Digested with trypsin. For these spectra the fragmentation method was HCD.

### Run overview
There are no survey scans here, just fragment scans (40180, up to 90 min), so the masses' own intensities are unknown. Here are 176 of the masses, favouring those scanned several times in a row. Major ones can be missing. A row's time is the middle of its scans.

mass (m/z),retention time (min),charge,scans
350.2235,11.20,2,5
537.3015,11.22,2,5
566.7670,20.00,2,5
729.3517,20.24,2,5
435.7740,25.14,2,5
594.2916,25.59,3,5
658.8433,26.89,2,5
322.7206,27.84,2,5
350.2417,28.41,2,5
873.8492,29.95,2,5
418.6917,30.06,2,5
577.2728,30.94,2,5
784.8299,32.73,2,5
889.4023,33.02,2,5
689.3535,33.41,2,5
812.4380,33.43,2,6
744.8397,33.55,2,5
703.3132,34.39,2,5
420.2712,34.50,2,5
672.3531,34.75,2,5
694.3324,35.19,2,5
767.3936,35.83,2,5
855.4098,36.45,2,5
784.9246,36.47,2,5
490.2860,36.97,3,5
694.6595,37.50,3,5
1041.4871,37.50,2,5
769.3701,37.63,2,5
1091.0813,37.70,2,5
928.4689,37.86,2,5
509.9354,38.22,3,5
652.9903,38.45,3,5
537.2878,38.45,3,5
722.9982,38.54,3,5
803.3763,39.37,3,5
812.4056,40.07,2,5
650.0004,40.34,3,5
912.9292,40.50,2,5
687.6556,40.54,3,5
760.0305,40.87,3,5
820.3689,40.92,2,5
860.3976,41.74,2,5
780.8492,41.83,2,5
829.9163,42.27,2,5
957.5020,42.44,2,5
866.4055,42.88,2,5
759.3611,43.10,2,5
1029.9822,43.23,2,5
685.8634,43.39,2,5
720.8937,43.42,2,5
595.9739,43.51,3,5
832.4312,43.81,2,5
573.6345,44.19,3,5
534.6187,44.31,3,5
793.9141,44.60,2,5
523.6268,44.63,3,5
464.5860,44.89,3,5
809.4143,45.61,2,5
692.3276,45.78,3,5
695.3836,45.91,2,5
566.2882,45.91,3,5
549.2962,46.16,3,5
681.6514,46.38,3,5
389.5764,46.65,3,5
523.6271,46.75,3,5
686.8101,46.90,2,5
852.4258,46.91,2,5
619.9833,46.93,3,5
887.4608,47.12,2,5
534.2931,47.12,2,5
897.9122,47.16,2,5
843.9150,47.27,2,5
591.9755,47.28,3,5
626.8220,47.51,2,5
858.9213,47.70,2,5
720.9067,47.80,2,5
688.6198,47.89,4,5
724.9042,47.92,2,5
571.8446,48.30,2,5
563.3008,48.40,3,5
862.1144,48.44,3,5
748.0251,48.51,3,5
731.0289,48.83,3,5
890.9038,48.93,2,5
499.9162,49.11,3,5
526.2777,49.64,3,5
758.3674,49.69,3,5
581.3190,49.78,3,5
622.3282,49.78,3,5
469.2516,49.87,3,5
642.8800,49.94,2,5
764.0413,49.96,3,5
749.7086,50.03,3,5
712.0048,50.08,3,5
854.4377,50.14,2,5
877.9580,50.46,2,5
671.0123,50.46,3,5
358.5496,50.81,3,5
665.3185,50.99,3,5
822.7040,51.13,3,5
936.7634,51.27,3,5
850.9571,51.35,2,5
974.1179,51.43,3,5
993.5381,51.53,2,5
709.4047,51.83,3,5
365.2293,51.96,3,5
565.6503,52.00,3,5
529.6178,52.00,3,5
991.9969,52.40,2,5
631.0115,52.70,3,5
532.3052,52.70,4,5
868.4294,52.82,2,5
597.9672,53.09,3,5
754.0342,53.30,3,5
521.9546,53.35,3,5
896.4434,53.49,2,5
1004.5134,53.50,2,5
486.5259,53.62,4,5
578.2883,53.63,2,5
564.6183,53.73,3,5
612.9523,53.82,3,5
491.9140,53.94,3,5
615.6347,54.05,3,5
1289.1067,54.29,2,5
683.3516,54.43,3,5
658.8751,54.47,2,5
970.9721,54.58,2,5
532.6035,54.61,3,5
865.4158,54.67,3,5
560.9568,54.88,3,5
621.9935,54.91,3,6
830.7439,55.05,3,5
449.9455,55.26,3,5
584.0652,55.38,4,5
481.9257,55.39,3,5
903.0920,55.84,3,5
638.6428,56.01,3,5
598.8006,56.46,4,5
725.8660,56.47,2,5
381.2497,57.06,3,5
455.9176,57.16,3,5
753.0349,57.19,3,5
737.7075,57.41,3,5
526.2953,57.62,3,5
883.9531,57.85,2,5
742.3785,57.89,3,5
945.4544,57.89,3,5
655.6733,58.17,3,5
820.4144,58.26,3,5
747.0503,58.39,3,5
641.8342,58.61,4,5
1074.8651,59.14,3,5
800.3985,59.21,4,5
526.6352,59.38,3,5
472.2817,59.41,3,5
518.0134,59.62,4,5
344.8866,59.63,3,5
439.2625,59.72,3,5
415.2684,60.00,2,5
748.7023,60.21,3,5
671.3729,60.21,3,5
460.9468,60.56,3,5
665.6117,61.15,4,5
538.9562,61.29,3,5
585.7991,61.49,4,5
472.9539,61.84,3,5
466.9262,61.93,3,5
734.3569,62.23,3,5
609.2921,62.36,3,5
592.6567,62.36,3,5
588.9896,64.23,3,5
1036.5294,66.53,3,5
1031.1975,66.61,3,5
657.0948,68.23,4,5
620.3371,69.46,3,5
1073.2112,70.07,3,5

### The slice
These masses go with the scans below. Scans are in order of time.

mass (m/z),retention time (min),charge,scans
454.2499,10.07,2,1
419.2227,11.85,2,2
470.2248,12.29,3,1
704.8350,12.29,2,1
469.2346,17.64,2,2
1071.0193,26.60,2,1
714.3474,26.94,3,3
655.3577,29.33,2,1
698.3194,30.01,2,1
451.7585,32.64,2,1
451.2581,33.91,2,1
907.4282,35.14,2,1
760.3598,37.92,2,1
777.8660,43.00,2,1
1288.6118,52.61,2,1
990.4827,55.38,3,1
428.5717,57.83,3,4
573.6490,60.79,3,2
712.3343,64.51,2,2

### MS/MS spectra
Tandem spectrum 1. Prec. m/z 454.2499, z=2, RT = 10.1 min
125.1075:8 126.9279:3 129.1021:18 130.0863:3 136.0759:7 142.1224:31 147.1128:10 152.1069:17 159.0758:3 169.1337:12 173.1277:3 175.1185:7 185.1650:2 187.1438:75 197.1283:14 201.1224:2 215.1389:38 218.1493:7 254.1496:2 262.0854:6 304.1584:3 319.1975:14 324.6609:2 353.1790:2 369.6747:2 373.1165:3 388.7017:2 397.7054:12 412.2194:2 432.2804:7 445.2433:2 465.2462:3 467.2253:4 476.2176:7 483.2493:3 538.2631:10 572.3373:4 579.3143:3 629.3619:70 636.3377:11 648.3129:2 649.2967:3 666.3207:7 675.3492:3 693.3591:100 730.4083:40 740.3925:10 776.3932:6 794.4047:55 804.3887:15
Assignment: LTGGM[+15.9949]LTAK, 0.99
Labelled peaks:
147.1128	y1
218.1493	y2
319.1975	y3
432.2804	y4
579.3143	y5
636.3377	y6
693.3591	y7
794.4047	y8
397.7054	y8++
215.1389	b2
476.2176	b5
129.1021	y1-H2O
130.0863	y1-NH3
201.1224	y2-NH3
572.3373	y6-CH4SO
629.3619	y7-CH4SO
675.3492	y7-H2O
730.4083	y8-CH4SO
776.3932	y8-H2O
388.7017	y8-H2O++
197.1283	b2-H2O
254.1496	b3-H2O
412.2194	b5-CH4SO
187.1438	a2
445.2433	precursor-H2O++
159.0758	internal TG
262.0854	internal GGM[+15.9949]

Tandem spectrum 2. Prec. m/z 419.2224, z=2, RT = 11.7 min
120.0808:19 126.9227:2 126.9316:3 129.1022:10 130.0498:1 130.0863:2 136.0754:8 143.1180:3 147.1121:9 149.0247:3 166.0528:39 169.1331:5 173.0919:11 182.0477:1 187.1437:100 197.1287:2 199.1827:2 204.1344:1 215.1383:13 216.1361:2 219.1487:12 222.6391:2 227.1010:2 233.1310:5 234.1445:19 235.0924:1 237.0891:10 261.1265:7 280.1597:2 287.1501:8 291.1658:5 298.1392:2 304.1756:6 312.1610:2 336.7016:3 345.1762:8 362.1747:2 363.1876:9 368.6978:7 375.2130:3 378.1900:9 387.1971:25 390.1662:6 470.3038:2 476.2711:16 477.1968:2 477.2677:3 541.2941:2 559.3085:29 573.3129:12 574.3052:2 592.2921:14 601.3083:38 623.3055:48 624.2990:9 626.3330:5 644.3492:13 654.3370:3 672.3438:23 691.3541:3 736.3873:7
Assignment: TIM[+15.9949]IESK, 0.95
Labelled peaks:
147.1121	y1
234.1445	y2
363.1876	y3
476.2711	y4
623.3055	y5
312.1610	y5++
736.3873	y6
368.6978	y6++
215.1383	b2
362.1747	b3
129.1022	y1-H2O
130.0863	y1-NH3
216.1361	y2-H2O
345.1762	y3-H2O
559.3085	y5-CH4SO
280.1597	y5-CH4SO++
336.7016	y6-CH4SO++
197.1287	b2-H2O
187.1437	a2
390.1662	internal M[+15.9949]IE
477.1968	internal M[+15.9949]IES

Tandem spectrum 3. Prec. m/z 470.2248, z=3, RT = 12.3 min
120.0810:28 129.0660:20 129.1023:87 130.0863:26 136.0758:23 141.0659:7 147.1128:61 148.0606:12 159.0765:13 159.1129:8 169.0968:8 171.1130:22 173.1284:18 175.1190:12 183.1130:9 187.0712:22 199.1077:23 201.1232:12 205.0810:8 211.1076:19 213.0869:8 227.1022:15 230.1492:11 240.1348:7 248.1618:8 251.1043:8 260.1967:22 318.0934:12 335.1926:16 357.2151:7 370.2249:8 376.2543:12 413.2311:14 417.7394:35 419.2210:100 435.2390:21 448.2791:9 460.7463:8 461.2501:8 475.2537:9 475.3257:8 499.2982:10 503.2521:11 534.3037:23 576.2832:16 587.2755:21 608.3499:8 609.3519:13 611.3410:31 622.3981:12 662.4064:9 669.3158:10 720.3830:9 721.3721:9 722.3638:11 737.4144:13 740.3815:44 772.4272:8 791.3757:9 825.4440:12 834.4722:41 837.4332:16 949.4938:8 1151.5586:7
Assignment: AGESDDPDFVTKK, 0.98
Labelled peaks:
147.1128	y1
376.2543	y3
475.3257	y4
622.3981	y5
737.4144	y6
834.4722	y7
417.7394	y7++
949.4938	y8
475.2537	y8++
1151.5586	y10
576.2832	y10++
669.3158	y12++
129.0660	b2
129.1023	y1-H2O
130.0863	y1-NH3
318.0934	internal SDD
120.0810	imm F

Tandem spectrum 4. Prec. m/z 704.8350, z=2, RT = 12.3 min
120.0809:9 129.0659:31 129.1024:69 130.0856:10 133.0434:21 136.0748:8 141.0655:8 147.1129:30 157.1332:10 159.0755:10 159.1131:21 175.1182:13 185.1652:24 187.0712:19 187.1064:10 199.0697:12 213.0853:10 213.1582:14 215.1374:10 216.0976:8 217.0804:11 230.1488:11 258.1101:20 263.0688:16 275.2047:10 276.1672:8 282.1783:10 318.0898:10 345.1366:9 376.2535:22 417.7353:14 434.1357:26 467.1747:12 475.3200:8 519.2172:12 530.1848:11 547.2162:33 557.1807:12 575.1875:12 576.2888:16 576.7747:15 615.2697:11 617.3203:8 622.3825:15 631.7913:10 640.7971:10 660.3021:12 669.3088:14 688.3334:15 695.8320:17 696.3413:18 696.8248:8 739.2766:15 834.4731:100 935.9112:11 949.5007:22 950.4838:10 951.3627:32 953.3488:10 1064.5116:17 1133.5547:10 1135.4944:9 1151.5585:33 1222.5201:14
The same neutral mass as scan 3, in a different charge state and at about the same time. Shared peaks include scan 3's y3, y4, y7, y7++, y8, y10, y10++ and y12++.
Assignment: AGESDDPDFVTKK, 0.99
Labelled peaks:
147.1129	y1
275.2047	y2
376.2535	y3
475.3200	y4
622.3825	y5
834.4731	y7
417.7353	y7++
949.5007	y8
1064.5116	y9
1151.5585	y10
576.2888	y10++
640.7971	y11++
669.3088	y12++
129.0659	b2
258.1101	b3
345.1366	b4
575.1875	b6
631.7913	b12++
129.1024	y1-H2O
130.0856	y1-NH3
1133.5547	y10-H2O
660.3021	y12-H2O++
557.1807	b6-H2O
695.8320	precursor-H2O++
159.0755	internal GE-CO
187.0712	internal GE
199.0697	internal ES-H2O
213.0853	internal DP
217.0804	internal ES
230.1488	internal TK
318.0898	internal SDD
120.0809	imm F

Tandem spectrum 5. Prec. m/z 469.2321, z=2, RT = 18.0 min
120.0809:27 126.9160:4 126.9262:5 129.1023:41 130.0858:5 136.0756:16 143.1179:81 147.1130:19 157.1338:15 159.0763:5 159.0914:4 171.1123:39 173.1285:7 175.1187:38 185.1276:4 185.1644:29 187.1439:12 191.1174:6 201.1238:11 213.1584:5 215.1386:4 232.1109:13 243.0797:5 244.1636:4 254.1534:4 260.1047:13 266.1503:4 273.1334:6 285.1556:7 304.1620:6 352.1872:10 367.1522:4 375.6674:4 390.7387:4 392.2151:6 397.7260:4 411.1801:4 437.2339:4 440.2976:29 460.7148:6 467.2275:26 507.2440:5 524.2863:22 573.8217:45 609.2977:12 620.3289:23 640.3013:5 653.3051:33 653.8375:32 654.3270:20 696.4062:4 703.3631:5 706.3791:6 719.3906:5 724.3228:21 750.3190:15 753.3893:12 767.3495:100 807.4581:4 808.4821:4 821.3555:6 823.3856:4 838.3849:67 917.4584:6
Assignment: VANWYER, 0.99
Labelled peaks:
175.1187	y1
304.1620	y2
467.2275	y3
653.3051	y4
767.3495	y5
838.3849	y6
171.1123	b2
285.1556	b3
750.3190	y5-NH3
375.6674	y5-NH3++
821.3555	y6-NH3
411.1801	y6-NH3++
143.1179	a2
460.7148	precursor-NH3++
136.0756	imm Y
159.0914	imm W

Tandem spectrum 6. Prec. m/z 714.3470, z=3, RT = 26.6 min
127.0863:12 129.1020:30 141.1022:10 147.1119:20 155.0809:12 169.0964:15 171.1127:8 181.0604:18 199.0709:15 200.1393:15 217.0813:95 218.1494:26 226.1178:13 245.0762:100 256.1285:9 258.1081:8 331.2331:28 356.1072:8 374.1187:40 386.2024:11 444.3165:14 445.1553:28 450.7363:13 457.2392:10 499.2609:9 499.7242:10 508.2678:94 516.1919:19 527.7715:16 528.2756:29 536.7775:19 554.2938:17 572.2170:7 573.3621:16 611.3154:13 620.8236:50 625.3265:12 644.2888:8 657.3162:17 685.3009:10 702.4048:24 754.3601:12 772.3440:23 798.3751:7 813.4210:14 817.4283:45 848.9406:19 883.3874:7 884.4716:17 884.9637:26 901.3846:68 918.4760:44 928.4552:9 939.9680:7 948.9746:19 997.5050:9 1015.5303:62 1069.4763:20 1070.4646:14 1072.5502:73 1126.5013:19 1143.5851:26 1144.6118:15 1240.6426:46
Assignment: DEEAAKQEPAGPTDEEILAK, 0.99
Labelled peaks:
147.1119	y1
218.1494	y2
331.2331	y3
444.3165	y4
573.3621	y5
702.4048	y6
817.4283	y7
918.4760	y8
1015.5303	y9
508.2678	y9++
1072.5502	y10
536.7775	y10++
1143.5851	y11
1240.6426	y12
620.8236	y12++
813.4210	y15++
848.9406	y16++
948.9746	y18++
245.0762	b2
374.1187	b3
445.1553	b4
516.1919	b5
644.2888	b6
772.3440	b7
901.3846	b8
499.7242	b9++
1069.4763	b10
1126.5013	b11
129.1020	y1-H2O
200.1393	y2-H2O
450.7363	y8-H2O++
499.2609	y9-H2O++
527.7715	y10-H2O++
939.9680	y18-H2O++
356.1072	b3-H2O
217.0813	a2
127.0863	internal GP-CO
141.1022	internal PA-CO
155.0809	internal GP
169.0964	internal PA
226.1178	internal PAG
256.1285	internal GPT
258.1081	internal QE
386.2024	internal KQE
457.2392	internal AKQE
572.2170	internal PTDEE
685.3009	internal PTDEEI

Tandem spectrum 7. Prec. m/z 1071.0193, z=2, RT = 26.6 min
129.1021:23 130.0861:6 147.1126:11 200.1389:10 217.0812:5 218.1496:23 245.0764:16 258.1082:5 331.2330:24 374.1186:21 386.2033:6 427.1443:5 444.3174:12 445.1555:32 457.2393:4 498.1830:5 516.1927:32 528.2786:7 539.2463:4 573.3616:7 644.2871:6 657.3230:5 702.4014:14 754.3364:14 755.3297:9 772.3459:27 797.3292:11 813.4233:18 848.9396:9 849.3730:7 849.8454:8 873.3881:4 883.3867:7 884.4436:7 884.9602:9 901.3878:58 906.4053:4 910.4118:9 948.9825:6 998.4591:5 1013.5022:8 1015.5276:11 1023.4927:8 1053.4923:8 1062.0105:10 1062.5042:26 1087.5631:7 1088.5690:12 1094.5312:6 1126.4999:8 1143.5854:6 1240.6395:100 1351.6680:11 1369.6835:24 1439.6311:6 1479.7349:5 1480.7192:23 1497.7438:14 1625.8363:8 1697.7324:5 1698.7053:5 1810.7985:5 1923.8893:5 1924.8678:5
The same neutral mass as scan 6, in a different charge state and at about the same time. The peaks in common include that scan's y5, y6, y9, y11, y12, y15++, y16++ and y18++.
Assignment: DEEAAKQEPAGPTDEEILAK, 0.99
Labelled peaks:
147.1126	y1
218.1496	y2
331.2330	y3
444.3174	y4
573.3616	y5
702.4014	y6
1015.5276	y9
1143.5854	y11
1240.6395	y12
1369.6835	y13
1497.7438	y14
1625.8363	y15
813.4233	y15++
848.9396	y16++
948.9825	y18++
1013.5022	y19++
245.0764	b2
374.1186	b3
445.1555	b4
516.1927	b5
644.2871	b6
772.3459	b7
901.3878	b8
1126.4999	b11
1439.6311	b14
1810.7985	b17
1923.8893	b18
129.1021	y1-H2O
130.0861	y1-NH3
200.1389	y2-H2O
1351.6680	y13-H2O
1479.7349	y14-H2O
1480.7192	y14-NH3
427.1443	b4-H2O
498.1830	b5-H2O
754.3364	b7-H2O
217.0812	a2
873.3881	a8
1062.0105	precursor-H2O++
1062.5042	precursor-NH3++
258.1082	internal QE
386.2033	internal KQE
457.2393	internal AKQE
539.2463	internal PAGPTD

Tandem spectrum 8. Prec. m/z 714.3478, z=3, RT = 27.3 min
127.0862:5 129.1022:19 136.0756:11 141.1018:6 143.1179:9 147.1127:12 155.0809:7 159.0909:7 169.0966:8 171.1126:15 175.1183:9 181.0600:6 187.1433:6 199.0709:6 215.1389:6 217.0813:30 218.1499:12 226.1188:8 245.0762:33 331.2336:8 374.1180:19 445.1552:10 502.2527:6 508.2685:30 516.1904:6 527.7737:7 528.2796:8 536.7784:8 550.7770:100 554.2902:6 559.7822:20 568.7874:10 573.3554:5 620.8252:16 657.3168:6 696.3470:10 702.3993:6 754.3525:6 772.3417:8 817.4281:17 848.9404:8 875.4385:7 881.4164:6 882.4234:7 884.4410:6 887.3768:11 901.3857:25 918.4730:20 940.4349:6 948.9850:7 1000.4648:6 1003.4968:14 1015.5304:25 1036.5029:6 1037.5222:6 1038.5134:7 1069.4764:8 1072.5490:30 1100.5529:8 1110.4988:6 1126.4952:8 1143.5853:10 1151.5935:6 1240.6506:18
Same precursor as scan 6. Shared peaks include scan 6's y9++, y10, y10++, y11, y12, y12++, y16++ and y18++.
Assignment: DEEAAKQEPAGPTDEEILAK, 0.99
Labelled peaks:
147.1127	y1
218.1499	y2
331.2336	y3
573.3554	y5
702.3993	y6
817.4281	y7
918.4730	y8
1015.5304	y9
508.2685	y9++
1072.5490	y10
536.7784	y10++
1143.5853	y11
1240.6506	y12
620.8252	y12++
848.9404	y16++
948.9850	y18++
245.0762	b2
374.1180	b3
445.1552	b4
516.1904	b5
772.3417	b7
901.3857	b8
1069.4764	b10
1126.4952	b11
129.1022	y1-H2O
527.7737	y10-H2O++
217.0813	a2
127.0862	internal GP-CO
141.1018	internal PA-CO
155.0809	internal GP
169.0966	internal PA
226.1188	internal PAG
528.2796	y10-H2O++ isotope

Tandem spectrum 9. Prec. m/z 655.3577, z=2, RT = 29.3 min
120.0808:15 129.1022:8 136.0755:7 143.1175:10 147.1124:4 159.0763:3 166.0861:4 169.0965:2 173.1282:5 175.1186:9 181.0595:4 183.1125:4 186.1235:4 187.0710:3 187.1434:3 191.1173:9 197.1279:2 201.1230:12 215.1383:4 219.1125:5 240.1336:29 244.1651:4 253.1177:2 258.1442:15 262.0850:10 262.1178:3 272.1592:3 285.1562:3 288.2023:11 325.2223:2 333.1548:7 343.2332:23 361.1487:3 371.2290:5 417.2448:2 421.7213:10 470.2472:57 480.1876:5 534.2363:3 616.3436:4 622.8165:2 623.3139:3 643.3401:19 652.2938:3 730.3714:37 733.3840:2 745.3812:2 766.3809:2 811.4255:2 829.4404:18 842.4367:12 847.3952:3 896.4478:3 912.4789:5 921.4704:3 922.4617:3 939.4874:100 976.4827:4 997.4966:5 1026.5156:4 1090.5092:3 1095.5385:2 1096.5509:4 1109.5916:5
Assignment: VTGIPPEAQEIR, 0.99
Labelled peaks:
175.1186	y1
288.2023	y2
417.2448	y3
616.3436	y5
745.3812	y6
842.4367	y7
421.7213	y7++
939.4874	y8
470.2472	y8++
1109.5916	y10
201.1230	b2
258.1442	b3
371.2290	b4
921.4704	y8-H2O
922.4617	y8-NH3
183.1125	b2-H2O
240.1336	b3-H2O
173.1282	a2
343.2332	a4
159.0763	internal TG
272.1592	internal TGI
652.2938	internal PPEAQE
Further peaks fit a co-eluting peptide: AFNM[+15.9949]VSPEELR (2+), giving b2 219.1125, b3 333.1548, b4 480.1876, y5 643.3401, y6 730.3714, y7 829.4404

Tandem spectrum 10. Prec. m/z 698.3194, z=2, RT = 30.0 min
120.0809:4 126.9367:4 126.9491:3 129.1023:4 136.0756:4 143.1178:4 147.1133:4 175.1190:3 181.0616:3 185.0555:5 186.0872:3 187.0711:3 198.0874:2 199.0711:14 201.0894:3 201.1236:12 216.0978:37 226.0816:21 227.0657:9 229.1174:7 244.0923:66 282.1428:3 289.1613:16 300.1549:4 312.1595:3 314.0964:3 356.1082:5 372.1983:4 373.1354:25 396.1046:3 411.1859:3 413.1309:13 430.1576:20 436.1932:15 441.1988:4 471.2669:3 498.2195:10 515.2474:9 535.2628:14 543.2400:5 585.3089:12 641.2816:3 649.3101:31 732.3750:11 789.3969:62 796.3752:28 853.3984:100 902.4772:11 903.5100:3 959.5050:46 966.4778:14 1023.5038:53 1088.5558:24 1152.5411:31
Assignment: NEEGLGFNVM[+15.9949]GGR, 0.99
Labelled peaks:
175.1190	y1
289.1613	y3
436.1932	y4
535.2628	y5
649.3101	y6
796.3752	y7
853.3984	y8
966.4778	y9
1023.5038	y10
1152.5411	y11
244.0923	b2
373.1354	b3
430.1576	b4
543.2400	b5
372.1983	y4-CH4SO
471.2669	y5-CH4SO
585.3089	y6-CH4SO
732.3750	y7-CH4SO
789.3969	y8-CH4SO
902.4772	y9-CH4SO
959.5050	y10-CH4SO
226.0816	b2-H2O
227.0657	b2-NH3
356.1082	b3-NH3
413.1309	b4-NH3
216.0978	a2
515.2474	a5
187.0711	internal EG
282.1428	internal EGL-H2O
300.1549	internal EGL
120.0809	imm F

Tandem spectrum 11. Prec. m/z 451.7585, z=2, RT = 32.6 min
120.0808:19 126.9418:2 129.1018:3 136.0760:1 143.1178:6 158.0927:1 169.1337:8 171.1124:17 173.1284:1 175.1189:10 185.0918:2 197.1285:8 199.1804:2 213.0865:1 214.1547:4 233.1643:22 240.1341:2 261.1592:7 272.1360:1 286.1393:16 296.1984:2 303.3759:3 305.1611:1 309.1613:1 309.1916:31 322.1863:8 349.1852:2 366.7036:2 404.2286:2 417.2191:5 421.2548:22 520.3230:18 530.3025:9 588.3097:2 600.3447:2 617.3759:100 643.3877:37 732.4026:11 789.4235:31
Assignment: LGDPVVFR, 0.99
Labelled peaks:
175.1189	y1
322.1863	y2
421.2548	y3
520.3230	y4
617.3759	y5
309.1916	y5++
732.4026	y6
366.7036	y6++
789.4235	y7
171.1124	b2
286.1393	b3
158.0927	y1-NH3
305.1611	y2-NH3
404.2286	y3-NH3
600.3447	y5-NH3
143.1178	a2
169.1337	internal PV-CO
185.0918	internal DP-CO
197.1285	internal PV
213.0865	internal DP
296.1984	internal PVV
120.0808	imm F

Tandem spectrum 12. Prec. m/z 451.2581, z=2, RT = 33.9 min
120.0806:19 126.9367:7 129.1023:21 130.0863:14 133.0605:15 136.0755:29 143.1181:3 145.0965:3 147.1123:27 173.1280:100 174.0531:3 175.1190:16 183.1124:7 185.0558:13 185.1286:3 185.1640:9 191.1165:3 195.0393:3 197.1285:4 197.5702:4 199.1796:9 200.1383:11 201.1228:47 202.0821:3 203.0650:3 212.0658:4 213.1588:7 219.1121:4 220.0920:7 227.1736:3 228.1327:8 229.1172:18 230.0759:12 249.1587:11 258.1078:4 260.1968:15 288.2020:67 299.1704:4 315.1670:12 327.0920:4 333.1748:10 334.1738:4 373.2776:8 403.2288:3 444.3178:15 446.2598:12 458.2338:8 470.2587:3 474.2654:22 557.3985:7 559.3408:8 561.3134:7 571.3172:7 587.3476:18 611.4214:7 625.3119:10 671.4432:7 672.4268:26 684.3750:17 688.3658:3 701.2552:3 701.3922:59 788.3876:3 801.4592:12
Assignment: SLNLADLR, 0.95
Labelled peaks:
175.1190	y1
288.2020	y2
403.2288	y3
474.2654	y4
587.3476	y5
701.3922	y6
201.1228	b2
315.1670	b3
183.1124	b2-H2O
173.1280	a2
185.1286	internal LA
200.1383	internal LN-CO
228.1327	internal LN
229.1172	internal DL
299.1704	internal NLA

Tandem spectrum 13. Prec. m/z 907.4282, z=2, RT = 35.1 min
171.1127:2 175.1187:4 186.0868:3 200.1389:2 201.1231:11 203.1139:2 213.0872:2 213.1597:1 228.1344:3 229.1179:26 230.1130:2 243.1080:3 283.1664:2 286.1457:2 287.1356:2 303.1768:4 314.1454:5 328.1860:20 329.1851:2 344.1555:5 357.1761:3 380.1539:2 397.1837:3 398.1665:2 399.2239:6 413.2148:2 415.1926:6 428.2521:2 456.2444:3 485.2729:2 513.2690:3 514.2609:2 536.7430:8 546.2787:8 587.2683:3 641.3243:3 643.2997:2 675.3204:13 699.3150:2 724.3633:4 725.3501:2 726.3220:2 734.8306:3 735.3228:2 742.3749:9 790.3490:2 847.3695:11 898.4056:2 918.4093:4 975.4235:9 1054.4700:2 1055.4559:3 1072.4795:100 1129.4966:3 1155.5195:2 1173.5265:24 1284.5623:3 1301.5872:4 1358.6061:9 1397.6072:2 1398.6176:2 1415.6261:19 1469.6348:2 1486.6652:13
Assignment: DLVAGGQTPGAGDEGWQR, 0.99
Labelled peaks:
175.1187	y1
303.1768	y2
546.2787	y4
675.3204	y5
790.3490	y6
847.3695	y7
918.4093	y8
975.4235	y9
1072.4795	y10
536.7430	y10++
1173.5265	y11
587.2683	y11++
1301.5872	y12
1358.6061	y13
1415.6261	y14
1486.6652	y15
229.1179	b2
328.1860	b3
399.2239	b4
456.2444	b5
513.2690	b6
641.3243	b7
742.3749	b8
1054.4700	y10-H2O
1055.4559	y10-NH3
1155.5195	y11-H2O
1284.5623	y12-NH3
1397.6072	y14-H2O
699.3150	y14-H2O++
1469.6348	y15-NH3
734.8306	y15-H2O++
735.3228	y15-NH3++
724.3633	b8-H2O
725.3501	b8-NH3
201.1231	a2
428.2521	a5
485.2729	a6
171.1127	internal VA
186.0868	internal GQ
213.1597	internal LV
228.1344	internal VAG
230.1130	internal QT
243.1080	internal GGQ
287.1356	internal GQT
314.1454	internal AGGQ
344.1555	internal GGQT
398.1665	internal PGAGD
1398.6176	y14-H2O isotope

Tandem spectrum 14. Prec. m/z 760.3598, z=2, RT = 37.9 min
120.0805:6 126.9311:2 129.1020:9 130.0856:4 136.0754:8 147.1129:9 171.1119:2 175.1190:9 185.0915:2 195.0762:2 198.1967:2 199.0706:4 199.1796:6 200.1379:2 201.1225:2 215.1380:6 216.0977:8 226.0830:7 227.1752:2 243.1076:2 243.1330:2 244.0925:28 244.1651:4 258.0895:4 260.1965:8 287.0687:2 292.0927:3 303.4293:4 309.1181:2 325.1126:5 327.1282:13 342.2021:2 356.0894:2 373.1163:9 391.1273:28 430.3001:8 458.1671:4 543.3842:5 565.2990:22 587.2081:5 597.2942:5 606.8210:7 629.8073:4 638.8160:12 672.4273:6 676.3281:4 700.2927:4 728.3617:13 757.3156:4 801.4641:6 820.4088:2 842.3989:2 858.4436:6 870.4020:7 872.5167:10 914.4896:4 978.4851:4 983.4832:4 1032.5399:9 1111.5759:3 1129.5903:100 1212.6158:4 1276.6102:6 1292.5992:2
Assignment: NEM[+15.9949]PC[+57.0215]AEELGLLK, 0.99
Labelled peaks:
147.1129	y1
260.1965	y2
430.3001	y4
543.3842	y5
672.4273	y6
801.4641	y7
1032.5399	y9
1129.5903	y10
565.2990	y10++
638.8160	y11++
244.0925	b2
391.1273	b3
129.1020	y1-H2O
130.0856	y1-NH3
1111.5759	y10-H2O
606.8210	y11-CH4SO++
629.8073	y11-H2O++
226.0830	b2-H2O
327.1282	b3-CH4SO
373.1163	b3-H2O
216.0977	a2
728.3617	precursor-CH4SO++
171.1119	internal LG
199.1796	internal LL-CO
215.1380	internal EL-CO
227.1752	internal LL
243.1330	internal EL
258.0895	internal PC[+57.0215]
458.1671	internal PC[+57.0215]AE
587.2081	internal PC[+57.0215]AEE
700.2927	internal PC[+57.0215]AEEL

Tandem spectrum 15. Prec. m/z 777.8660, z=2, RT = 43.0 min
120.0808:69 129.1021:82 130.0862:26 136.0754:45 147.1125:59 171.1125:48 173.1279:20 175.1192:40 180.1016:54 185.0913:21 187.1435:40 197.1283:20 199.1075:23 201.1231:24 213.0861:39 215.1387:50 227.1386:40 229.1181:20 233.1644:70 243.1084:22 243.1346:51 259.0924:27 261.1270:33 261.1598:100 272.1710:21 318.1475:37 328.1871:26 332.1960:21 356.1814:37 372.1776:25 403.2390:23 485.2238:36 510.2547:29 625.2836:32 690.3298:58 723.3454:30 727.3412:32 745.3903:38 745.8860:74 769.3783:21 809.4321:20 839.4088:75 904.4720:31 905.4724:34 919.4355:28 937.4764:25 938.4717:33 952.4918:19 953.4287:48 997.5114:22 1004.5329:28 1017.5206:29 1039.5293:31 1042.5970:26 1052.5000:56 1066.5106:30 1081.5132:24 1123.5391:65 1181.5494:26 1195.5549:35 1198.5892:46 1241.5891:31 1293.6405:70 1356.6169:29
Assignment: TPDSDSITIDFTDK, 0.99
Labelled peaks:
147.1125	y1
510.2547	y4
625.2836	y5
839.4088	y7
952.4918	y8
1039.5293	y9
1241.5891	y11
1356.6169	y12
727.3412	y13++
199.1075	b2
129.1021	y1-H2O
130.0862	y1-NH3
171.1125	a2
120.0808	imm F

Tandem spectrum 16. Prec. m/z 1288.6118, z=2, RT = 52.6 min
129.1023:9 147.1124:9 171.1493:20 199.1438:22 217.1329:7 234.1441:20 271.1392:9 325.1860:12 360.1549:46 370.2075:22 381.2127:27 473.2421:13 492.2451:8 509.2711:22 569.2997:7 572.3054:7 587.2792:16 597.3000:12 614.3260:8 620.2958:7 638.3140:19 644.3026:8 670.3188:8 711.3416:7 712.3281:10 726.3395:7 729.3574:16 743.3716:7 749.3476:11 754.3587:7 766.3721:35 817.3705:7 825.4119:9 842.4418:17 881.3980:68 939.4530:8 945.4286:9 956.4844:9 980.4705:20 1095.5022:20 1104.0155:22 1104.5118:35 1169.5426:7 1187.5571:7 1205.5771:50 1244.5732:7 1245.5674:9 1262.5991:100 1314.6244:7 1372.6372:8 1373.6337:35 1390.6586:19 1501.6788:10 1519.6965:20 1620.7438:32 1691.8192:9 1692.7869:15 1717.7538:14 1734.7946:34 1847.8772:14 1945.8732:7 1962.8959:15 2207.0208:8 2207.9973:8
Assignment: VVGNPFDLNTEQGPQVDQEQFSK, 0.99
Labelled peaks:
147.1124	y1
234.1441	y2
381.2127	y3
509.2711	y4
638.3140	y5
766.3721	y6
881.3980	y7
980.4705	y8
1205.5771	y10
1262.5991	y11
1390.6586	y12
1519.6965	y13
1620.7438	y14
1734.7946	y15
1847.8772	y16
1962.8959	y17
2207.0208	y19
1104.0155	y19++
199.1438	b2
370.2075	b4
614.3260	b6
729.3574	b7
842.4418	b8
956.4844	b9
1314.6244	b12
129.1023	y1-H2O
492.2451	y4-NH3
749.3476	y6-NH3
1187.5571	y10-H2O
1245.5674	y11-NH3
1372.6372	y12-H2O
1373.6337	y12-NH3
1501.6788	y13-H2O
1717.7538	y15-NH3
1945.8732	y17-NH3
1095.5022	y19-NH3++
597.3000	b6-NH3
711.3416	b7-H2O
712.3281	b7-NH3
825.4119	b8-NH3
939.4530	b9-NH3
1169.5426	b11-NH3
171.1493	a2
271.1392	internal VGN
325.1860	internal PQV
360.1549	internal PFD
473.2421	internal PFDL
587.2792	internal PFDLN
1104.5118	y19++ isotope

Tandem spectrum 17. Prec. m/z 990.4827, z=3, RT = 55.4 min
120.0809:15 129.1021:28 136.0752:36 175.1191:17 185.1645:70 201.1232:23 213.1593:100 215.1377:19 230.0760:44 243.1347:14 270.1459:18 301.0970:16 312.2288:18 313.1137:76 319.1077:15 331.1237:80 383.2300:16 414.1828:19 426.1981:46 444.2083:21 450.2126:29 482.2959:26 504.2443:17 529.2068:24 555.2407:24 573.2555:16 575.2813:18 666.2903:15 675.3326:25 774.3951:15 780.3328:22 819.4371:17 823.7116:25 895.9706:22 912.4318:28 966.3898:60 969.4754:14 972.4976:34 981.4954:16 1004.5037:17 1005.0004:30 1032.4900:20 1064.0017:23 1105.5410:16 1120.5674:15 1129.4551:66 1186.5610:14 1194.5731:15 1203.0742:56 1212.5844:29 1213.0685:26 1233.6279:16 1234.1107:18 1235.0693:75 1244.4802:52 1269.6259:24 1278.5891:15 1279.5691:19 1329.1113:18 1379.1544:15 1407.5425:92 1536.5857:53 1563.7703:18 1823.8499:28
Assignment: C[+57.0215]ASILGQGGTSIPDVTESC[+57.0215]GYVADQVKR via the M+1 peak, 0.60
Labelled peaks:
175.1191	y1
1823.8499	y16
912.4318	y16++
1212.5844	y23++
319.1077	b3
1032.4900	b11
301.0970	b3-H2O
414.1828	b4-H2O
136.0752	imm Y

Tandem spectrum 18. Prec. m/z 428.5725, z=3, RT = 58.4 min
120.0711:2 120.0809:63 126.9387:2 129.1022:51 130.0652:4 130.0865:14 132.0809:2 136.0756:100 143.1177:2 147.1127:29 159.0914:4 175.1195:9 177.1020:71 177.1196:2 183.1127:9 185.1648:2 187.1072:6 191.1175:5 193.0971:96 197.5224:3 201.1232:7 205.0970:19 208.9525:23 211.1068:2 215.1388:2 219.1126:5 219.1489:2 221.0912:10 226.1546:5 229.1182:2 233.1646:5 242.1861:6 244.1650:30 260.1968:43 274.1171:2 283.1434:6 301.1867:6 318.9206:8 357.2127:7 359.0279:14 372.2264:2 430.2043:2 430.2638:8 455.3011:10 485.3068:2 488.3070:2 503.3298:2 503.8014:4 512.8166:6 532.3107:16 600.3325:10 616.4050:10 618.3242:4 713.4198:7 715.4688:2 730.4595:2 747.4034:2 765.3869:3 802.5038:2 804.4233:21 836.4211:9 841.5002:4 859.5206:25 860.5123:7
Assignment: GYGFGSVKLDLK, 0.99
Labelled peaks:
147.1127	y1
260.1968	y2
488.3070	y4
616.4050	y5
715.4688	y6
802.5038	y7
859.5206	y8
430.2638	y8++
503.8014	y9++
532.3107	y10++
221.0912	b2
129.1022	y1-H2O
130.0865	y1-NH3
242.1861	y2-H2O
357.2127	y3-H2O
841.5002	y8-H2O
193.0971	a2
177.1020	internal GF-CO
187.1072	internal SV
201.1232	internal LD-CO
205.0970	internal GF
229.1182	internal LD
372.2264	internal GSVK
120.0809	imm F
136.0756	imm Y

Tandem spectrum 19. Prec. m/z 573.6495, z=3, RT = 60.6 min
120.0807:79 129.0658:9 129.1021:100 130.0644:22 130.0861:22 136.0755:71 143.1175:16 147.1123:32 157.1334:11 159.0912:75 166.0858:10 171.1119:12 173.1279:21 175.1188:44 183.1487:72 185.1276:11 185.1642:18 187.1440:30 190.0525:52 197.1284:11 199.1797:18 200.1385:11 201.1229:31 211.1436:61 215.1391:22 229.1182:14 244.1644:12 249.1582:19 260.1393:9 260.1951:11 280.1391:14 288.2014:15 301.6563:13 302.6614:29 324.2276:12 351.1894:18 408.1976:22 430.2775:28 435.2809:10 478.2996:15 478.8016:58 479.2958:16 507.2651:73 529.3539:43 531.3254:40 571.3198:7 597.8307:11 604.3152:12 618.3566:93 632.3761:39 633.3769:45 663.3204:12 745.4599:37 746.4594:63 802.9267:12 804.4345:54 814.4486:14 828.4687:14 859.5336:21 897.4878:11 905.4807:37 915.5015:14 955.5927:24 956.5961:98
Assignment: AAHQVPPLTWSTALAR, 0.99
Labelled peaks:
175.1188	y1
430.2775	y4
531.3254	y5
618.3566	y6
804.4345	y7
905.4807	y8
280.1391	b3
408.1976	b4
507.2651	b5
604.3152	b6
302.6614	b6++
351.1894	b7++
814.4486	b8
915.5015	b9
597.8307	y11-H2O++
897.4878	b9-H2O
159.0912	imm W

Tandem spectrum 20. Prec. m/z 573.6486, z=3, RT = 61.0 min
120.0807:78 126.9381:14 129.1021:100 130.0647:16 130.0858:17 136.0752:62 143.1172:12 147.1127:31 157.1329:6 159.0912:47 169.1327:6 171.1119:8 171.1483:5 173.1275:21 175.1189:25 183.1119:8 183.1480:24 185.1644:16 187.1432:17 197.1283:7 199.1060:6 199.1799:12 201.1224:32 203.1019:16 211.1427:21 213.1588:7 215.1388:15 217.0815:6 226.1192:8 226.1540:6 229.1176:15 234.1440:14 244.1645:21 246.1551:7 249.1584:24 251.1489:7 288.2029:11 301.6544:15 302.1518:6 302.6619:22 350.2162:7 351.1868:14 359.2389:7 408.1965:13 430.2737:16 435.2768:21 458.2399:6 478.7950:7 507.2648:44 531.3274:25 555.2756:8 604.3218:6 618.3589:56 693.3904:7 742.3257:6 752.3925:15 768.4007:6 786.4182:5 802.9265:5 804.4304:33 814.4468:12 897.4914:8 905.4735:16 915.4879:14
The same precursor as scan 19 and at about the same time. The peaks in common include that scan's b8, b9, y1, y4, y5, y6, y7 and y8.
Assignment: AAHQVPPLTWSTALAR, 0.99
Labelled peaks:
175.1189	y1
246.1551	y2
359.2389	y3
430.2737	y4
531.3274	y5
618.3589	y6
804.4304	y7
905.4735	y8
408.1965	b4
507.2648	b5
604.3218	b6
302.6619	b6++
351.1868	b7++
814.4468	b8
915.4879	b9
786.4182	y7-H2O
897.4914	b9-H2O
159.0912	imm W

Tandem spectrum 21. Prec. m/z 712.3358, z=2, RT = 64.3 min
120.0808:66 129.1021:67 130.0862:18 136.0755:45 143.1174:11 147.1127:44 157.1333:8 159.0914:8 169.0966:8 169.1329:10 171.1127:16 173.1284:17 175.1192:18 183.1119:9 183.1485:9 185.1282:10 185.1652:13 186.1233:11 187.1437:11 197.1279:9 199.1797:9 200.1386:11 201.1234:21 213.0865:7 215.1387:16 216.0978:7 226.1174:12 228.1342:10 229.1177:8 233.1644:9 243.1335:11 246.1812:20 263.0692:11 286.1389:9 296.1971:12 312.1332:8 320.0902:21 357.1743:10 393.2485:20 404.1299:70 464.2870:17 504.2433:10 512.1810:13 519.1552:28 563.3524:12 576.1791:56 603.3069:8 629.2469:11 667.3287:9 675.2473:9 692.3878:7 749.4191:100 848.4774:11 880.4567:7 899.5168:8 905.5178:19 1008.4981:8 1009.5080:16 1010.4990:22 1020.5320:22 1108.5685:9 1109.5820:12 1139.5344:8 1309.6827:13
Assignment: C[+39.9949]LM[+15.9949]DGVGEVAFVK, 0.75
Labelled peaks:
147.1127	y1
246.1812	y2
393.2485	y3
464.2870	y4
563.3524	y5
749.4191	y7
848.4774	y8
905.5178	y9
1020.5320	y10
404.1299	b3
519.1552	b4
576.1791	b5
675.2473	b6
129.1021	y1-H2O
130.0862	y1-NH3
512.1810	b5-CH4SO
143.1174	internal VA-CO
171.1127	internal VA
201.1234	internal EV-CO
229.1177	internal EV
263.0692	internal M[+15.9949]D
286.1389	internal VGE
320.0902	internal M[+15.9949]DG
357.1743	internal GEVA
120.0808	imm F

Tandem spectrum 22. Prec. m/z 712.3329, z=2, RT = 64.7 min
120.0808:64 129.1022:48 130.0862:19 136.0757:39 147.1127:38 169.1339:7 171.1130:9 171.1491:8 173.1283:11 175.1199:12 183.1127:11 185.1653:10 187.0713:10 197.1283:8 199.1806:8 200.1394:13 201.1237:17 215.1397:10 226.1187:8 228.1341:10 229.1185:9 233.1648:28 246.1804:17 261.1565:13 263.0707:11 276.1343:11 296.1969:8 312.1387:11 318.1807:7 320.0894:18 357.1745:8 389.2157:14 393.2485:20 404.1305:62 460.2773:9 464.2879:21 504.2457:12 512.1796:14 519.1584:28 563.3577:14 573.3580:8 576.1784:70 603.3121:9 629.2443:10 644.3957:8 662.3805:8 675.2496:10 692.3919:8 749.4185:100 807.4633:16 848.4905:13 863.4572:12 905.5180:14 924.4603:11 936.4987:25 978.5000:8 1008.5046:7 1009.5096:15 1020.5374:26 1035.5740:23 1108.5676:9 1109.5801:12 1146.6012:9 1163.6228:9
Assignment: C[+39.9949]LM[+15.9949]DGVGEVAFVK, 0.75
Labelled peaks:
147.1127	y1
246.1804	y2
393.2485	y3
464.2879	y4
563.3577	y5
692.3919	y6
749.4185	y7
848.4905	y8
905.5180	y9
1020.5374	y10
404.1305	b3
519.1584	b4
576.1784	b5
675.2496	b6
129.1022	y1-H2O
130.0862	y1-NH3
512.1796	b5-CH4SO
171.1130	internal VA
187.0713	internal GE
201.1237	internal EV-CO
229.1185	internal EV
263.0707	internal M[+15.9949]D
318.1807	internal VAF
320.0894	internal M[+15.9949]DG
357.1745	internal GEVA
120.0808	imm F

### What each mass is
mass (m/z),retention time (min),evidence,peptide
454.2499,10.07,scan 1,LTGGM[+15.9949]LTAK
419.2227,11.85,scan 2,TIM[+15.9949]IESK
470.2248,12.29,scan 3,AGESDDPDFVTKK
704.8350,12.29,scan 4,AGESDDPDFVTKK
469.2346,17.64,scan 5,VANWYER
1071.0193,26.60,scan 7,DEEAAKQEPAGPTDEEILAK
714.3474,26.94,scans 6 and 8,DEEAAKQEPAGPTDEEILAK
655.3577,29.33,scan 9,VTGIPPEAQEIR
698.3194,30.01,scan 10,NEEGLGFNVM[+15.9949]GGR
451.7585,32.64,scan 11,LGDPVVFR
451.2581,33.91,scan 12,SLNLADLR
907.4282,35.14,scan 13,DLVAGGQTPGAGDEGWQR
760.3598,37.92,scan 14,NEM[+15.9949]PC[+57.0215]AEELGLLK
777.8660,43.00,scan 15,TPDSDSITIDFTDK
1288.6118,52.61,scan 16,VVGNPFDLNTEQGPQVDQEQFSK
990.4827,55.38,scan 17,C[+57.0215]ASILGQGGTSIPDVTESC[+57.0215]GYVADQVKR via the M+1 peak (uncertain)
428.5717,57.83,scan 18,GYGFGSVKLDLK
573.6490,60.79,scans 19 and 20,AAHQVPPLTWSTALAR
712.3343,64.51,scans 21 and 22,C[+39.9949]LM[+15.9949]DGVGEVAFVK (uncertain)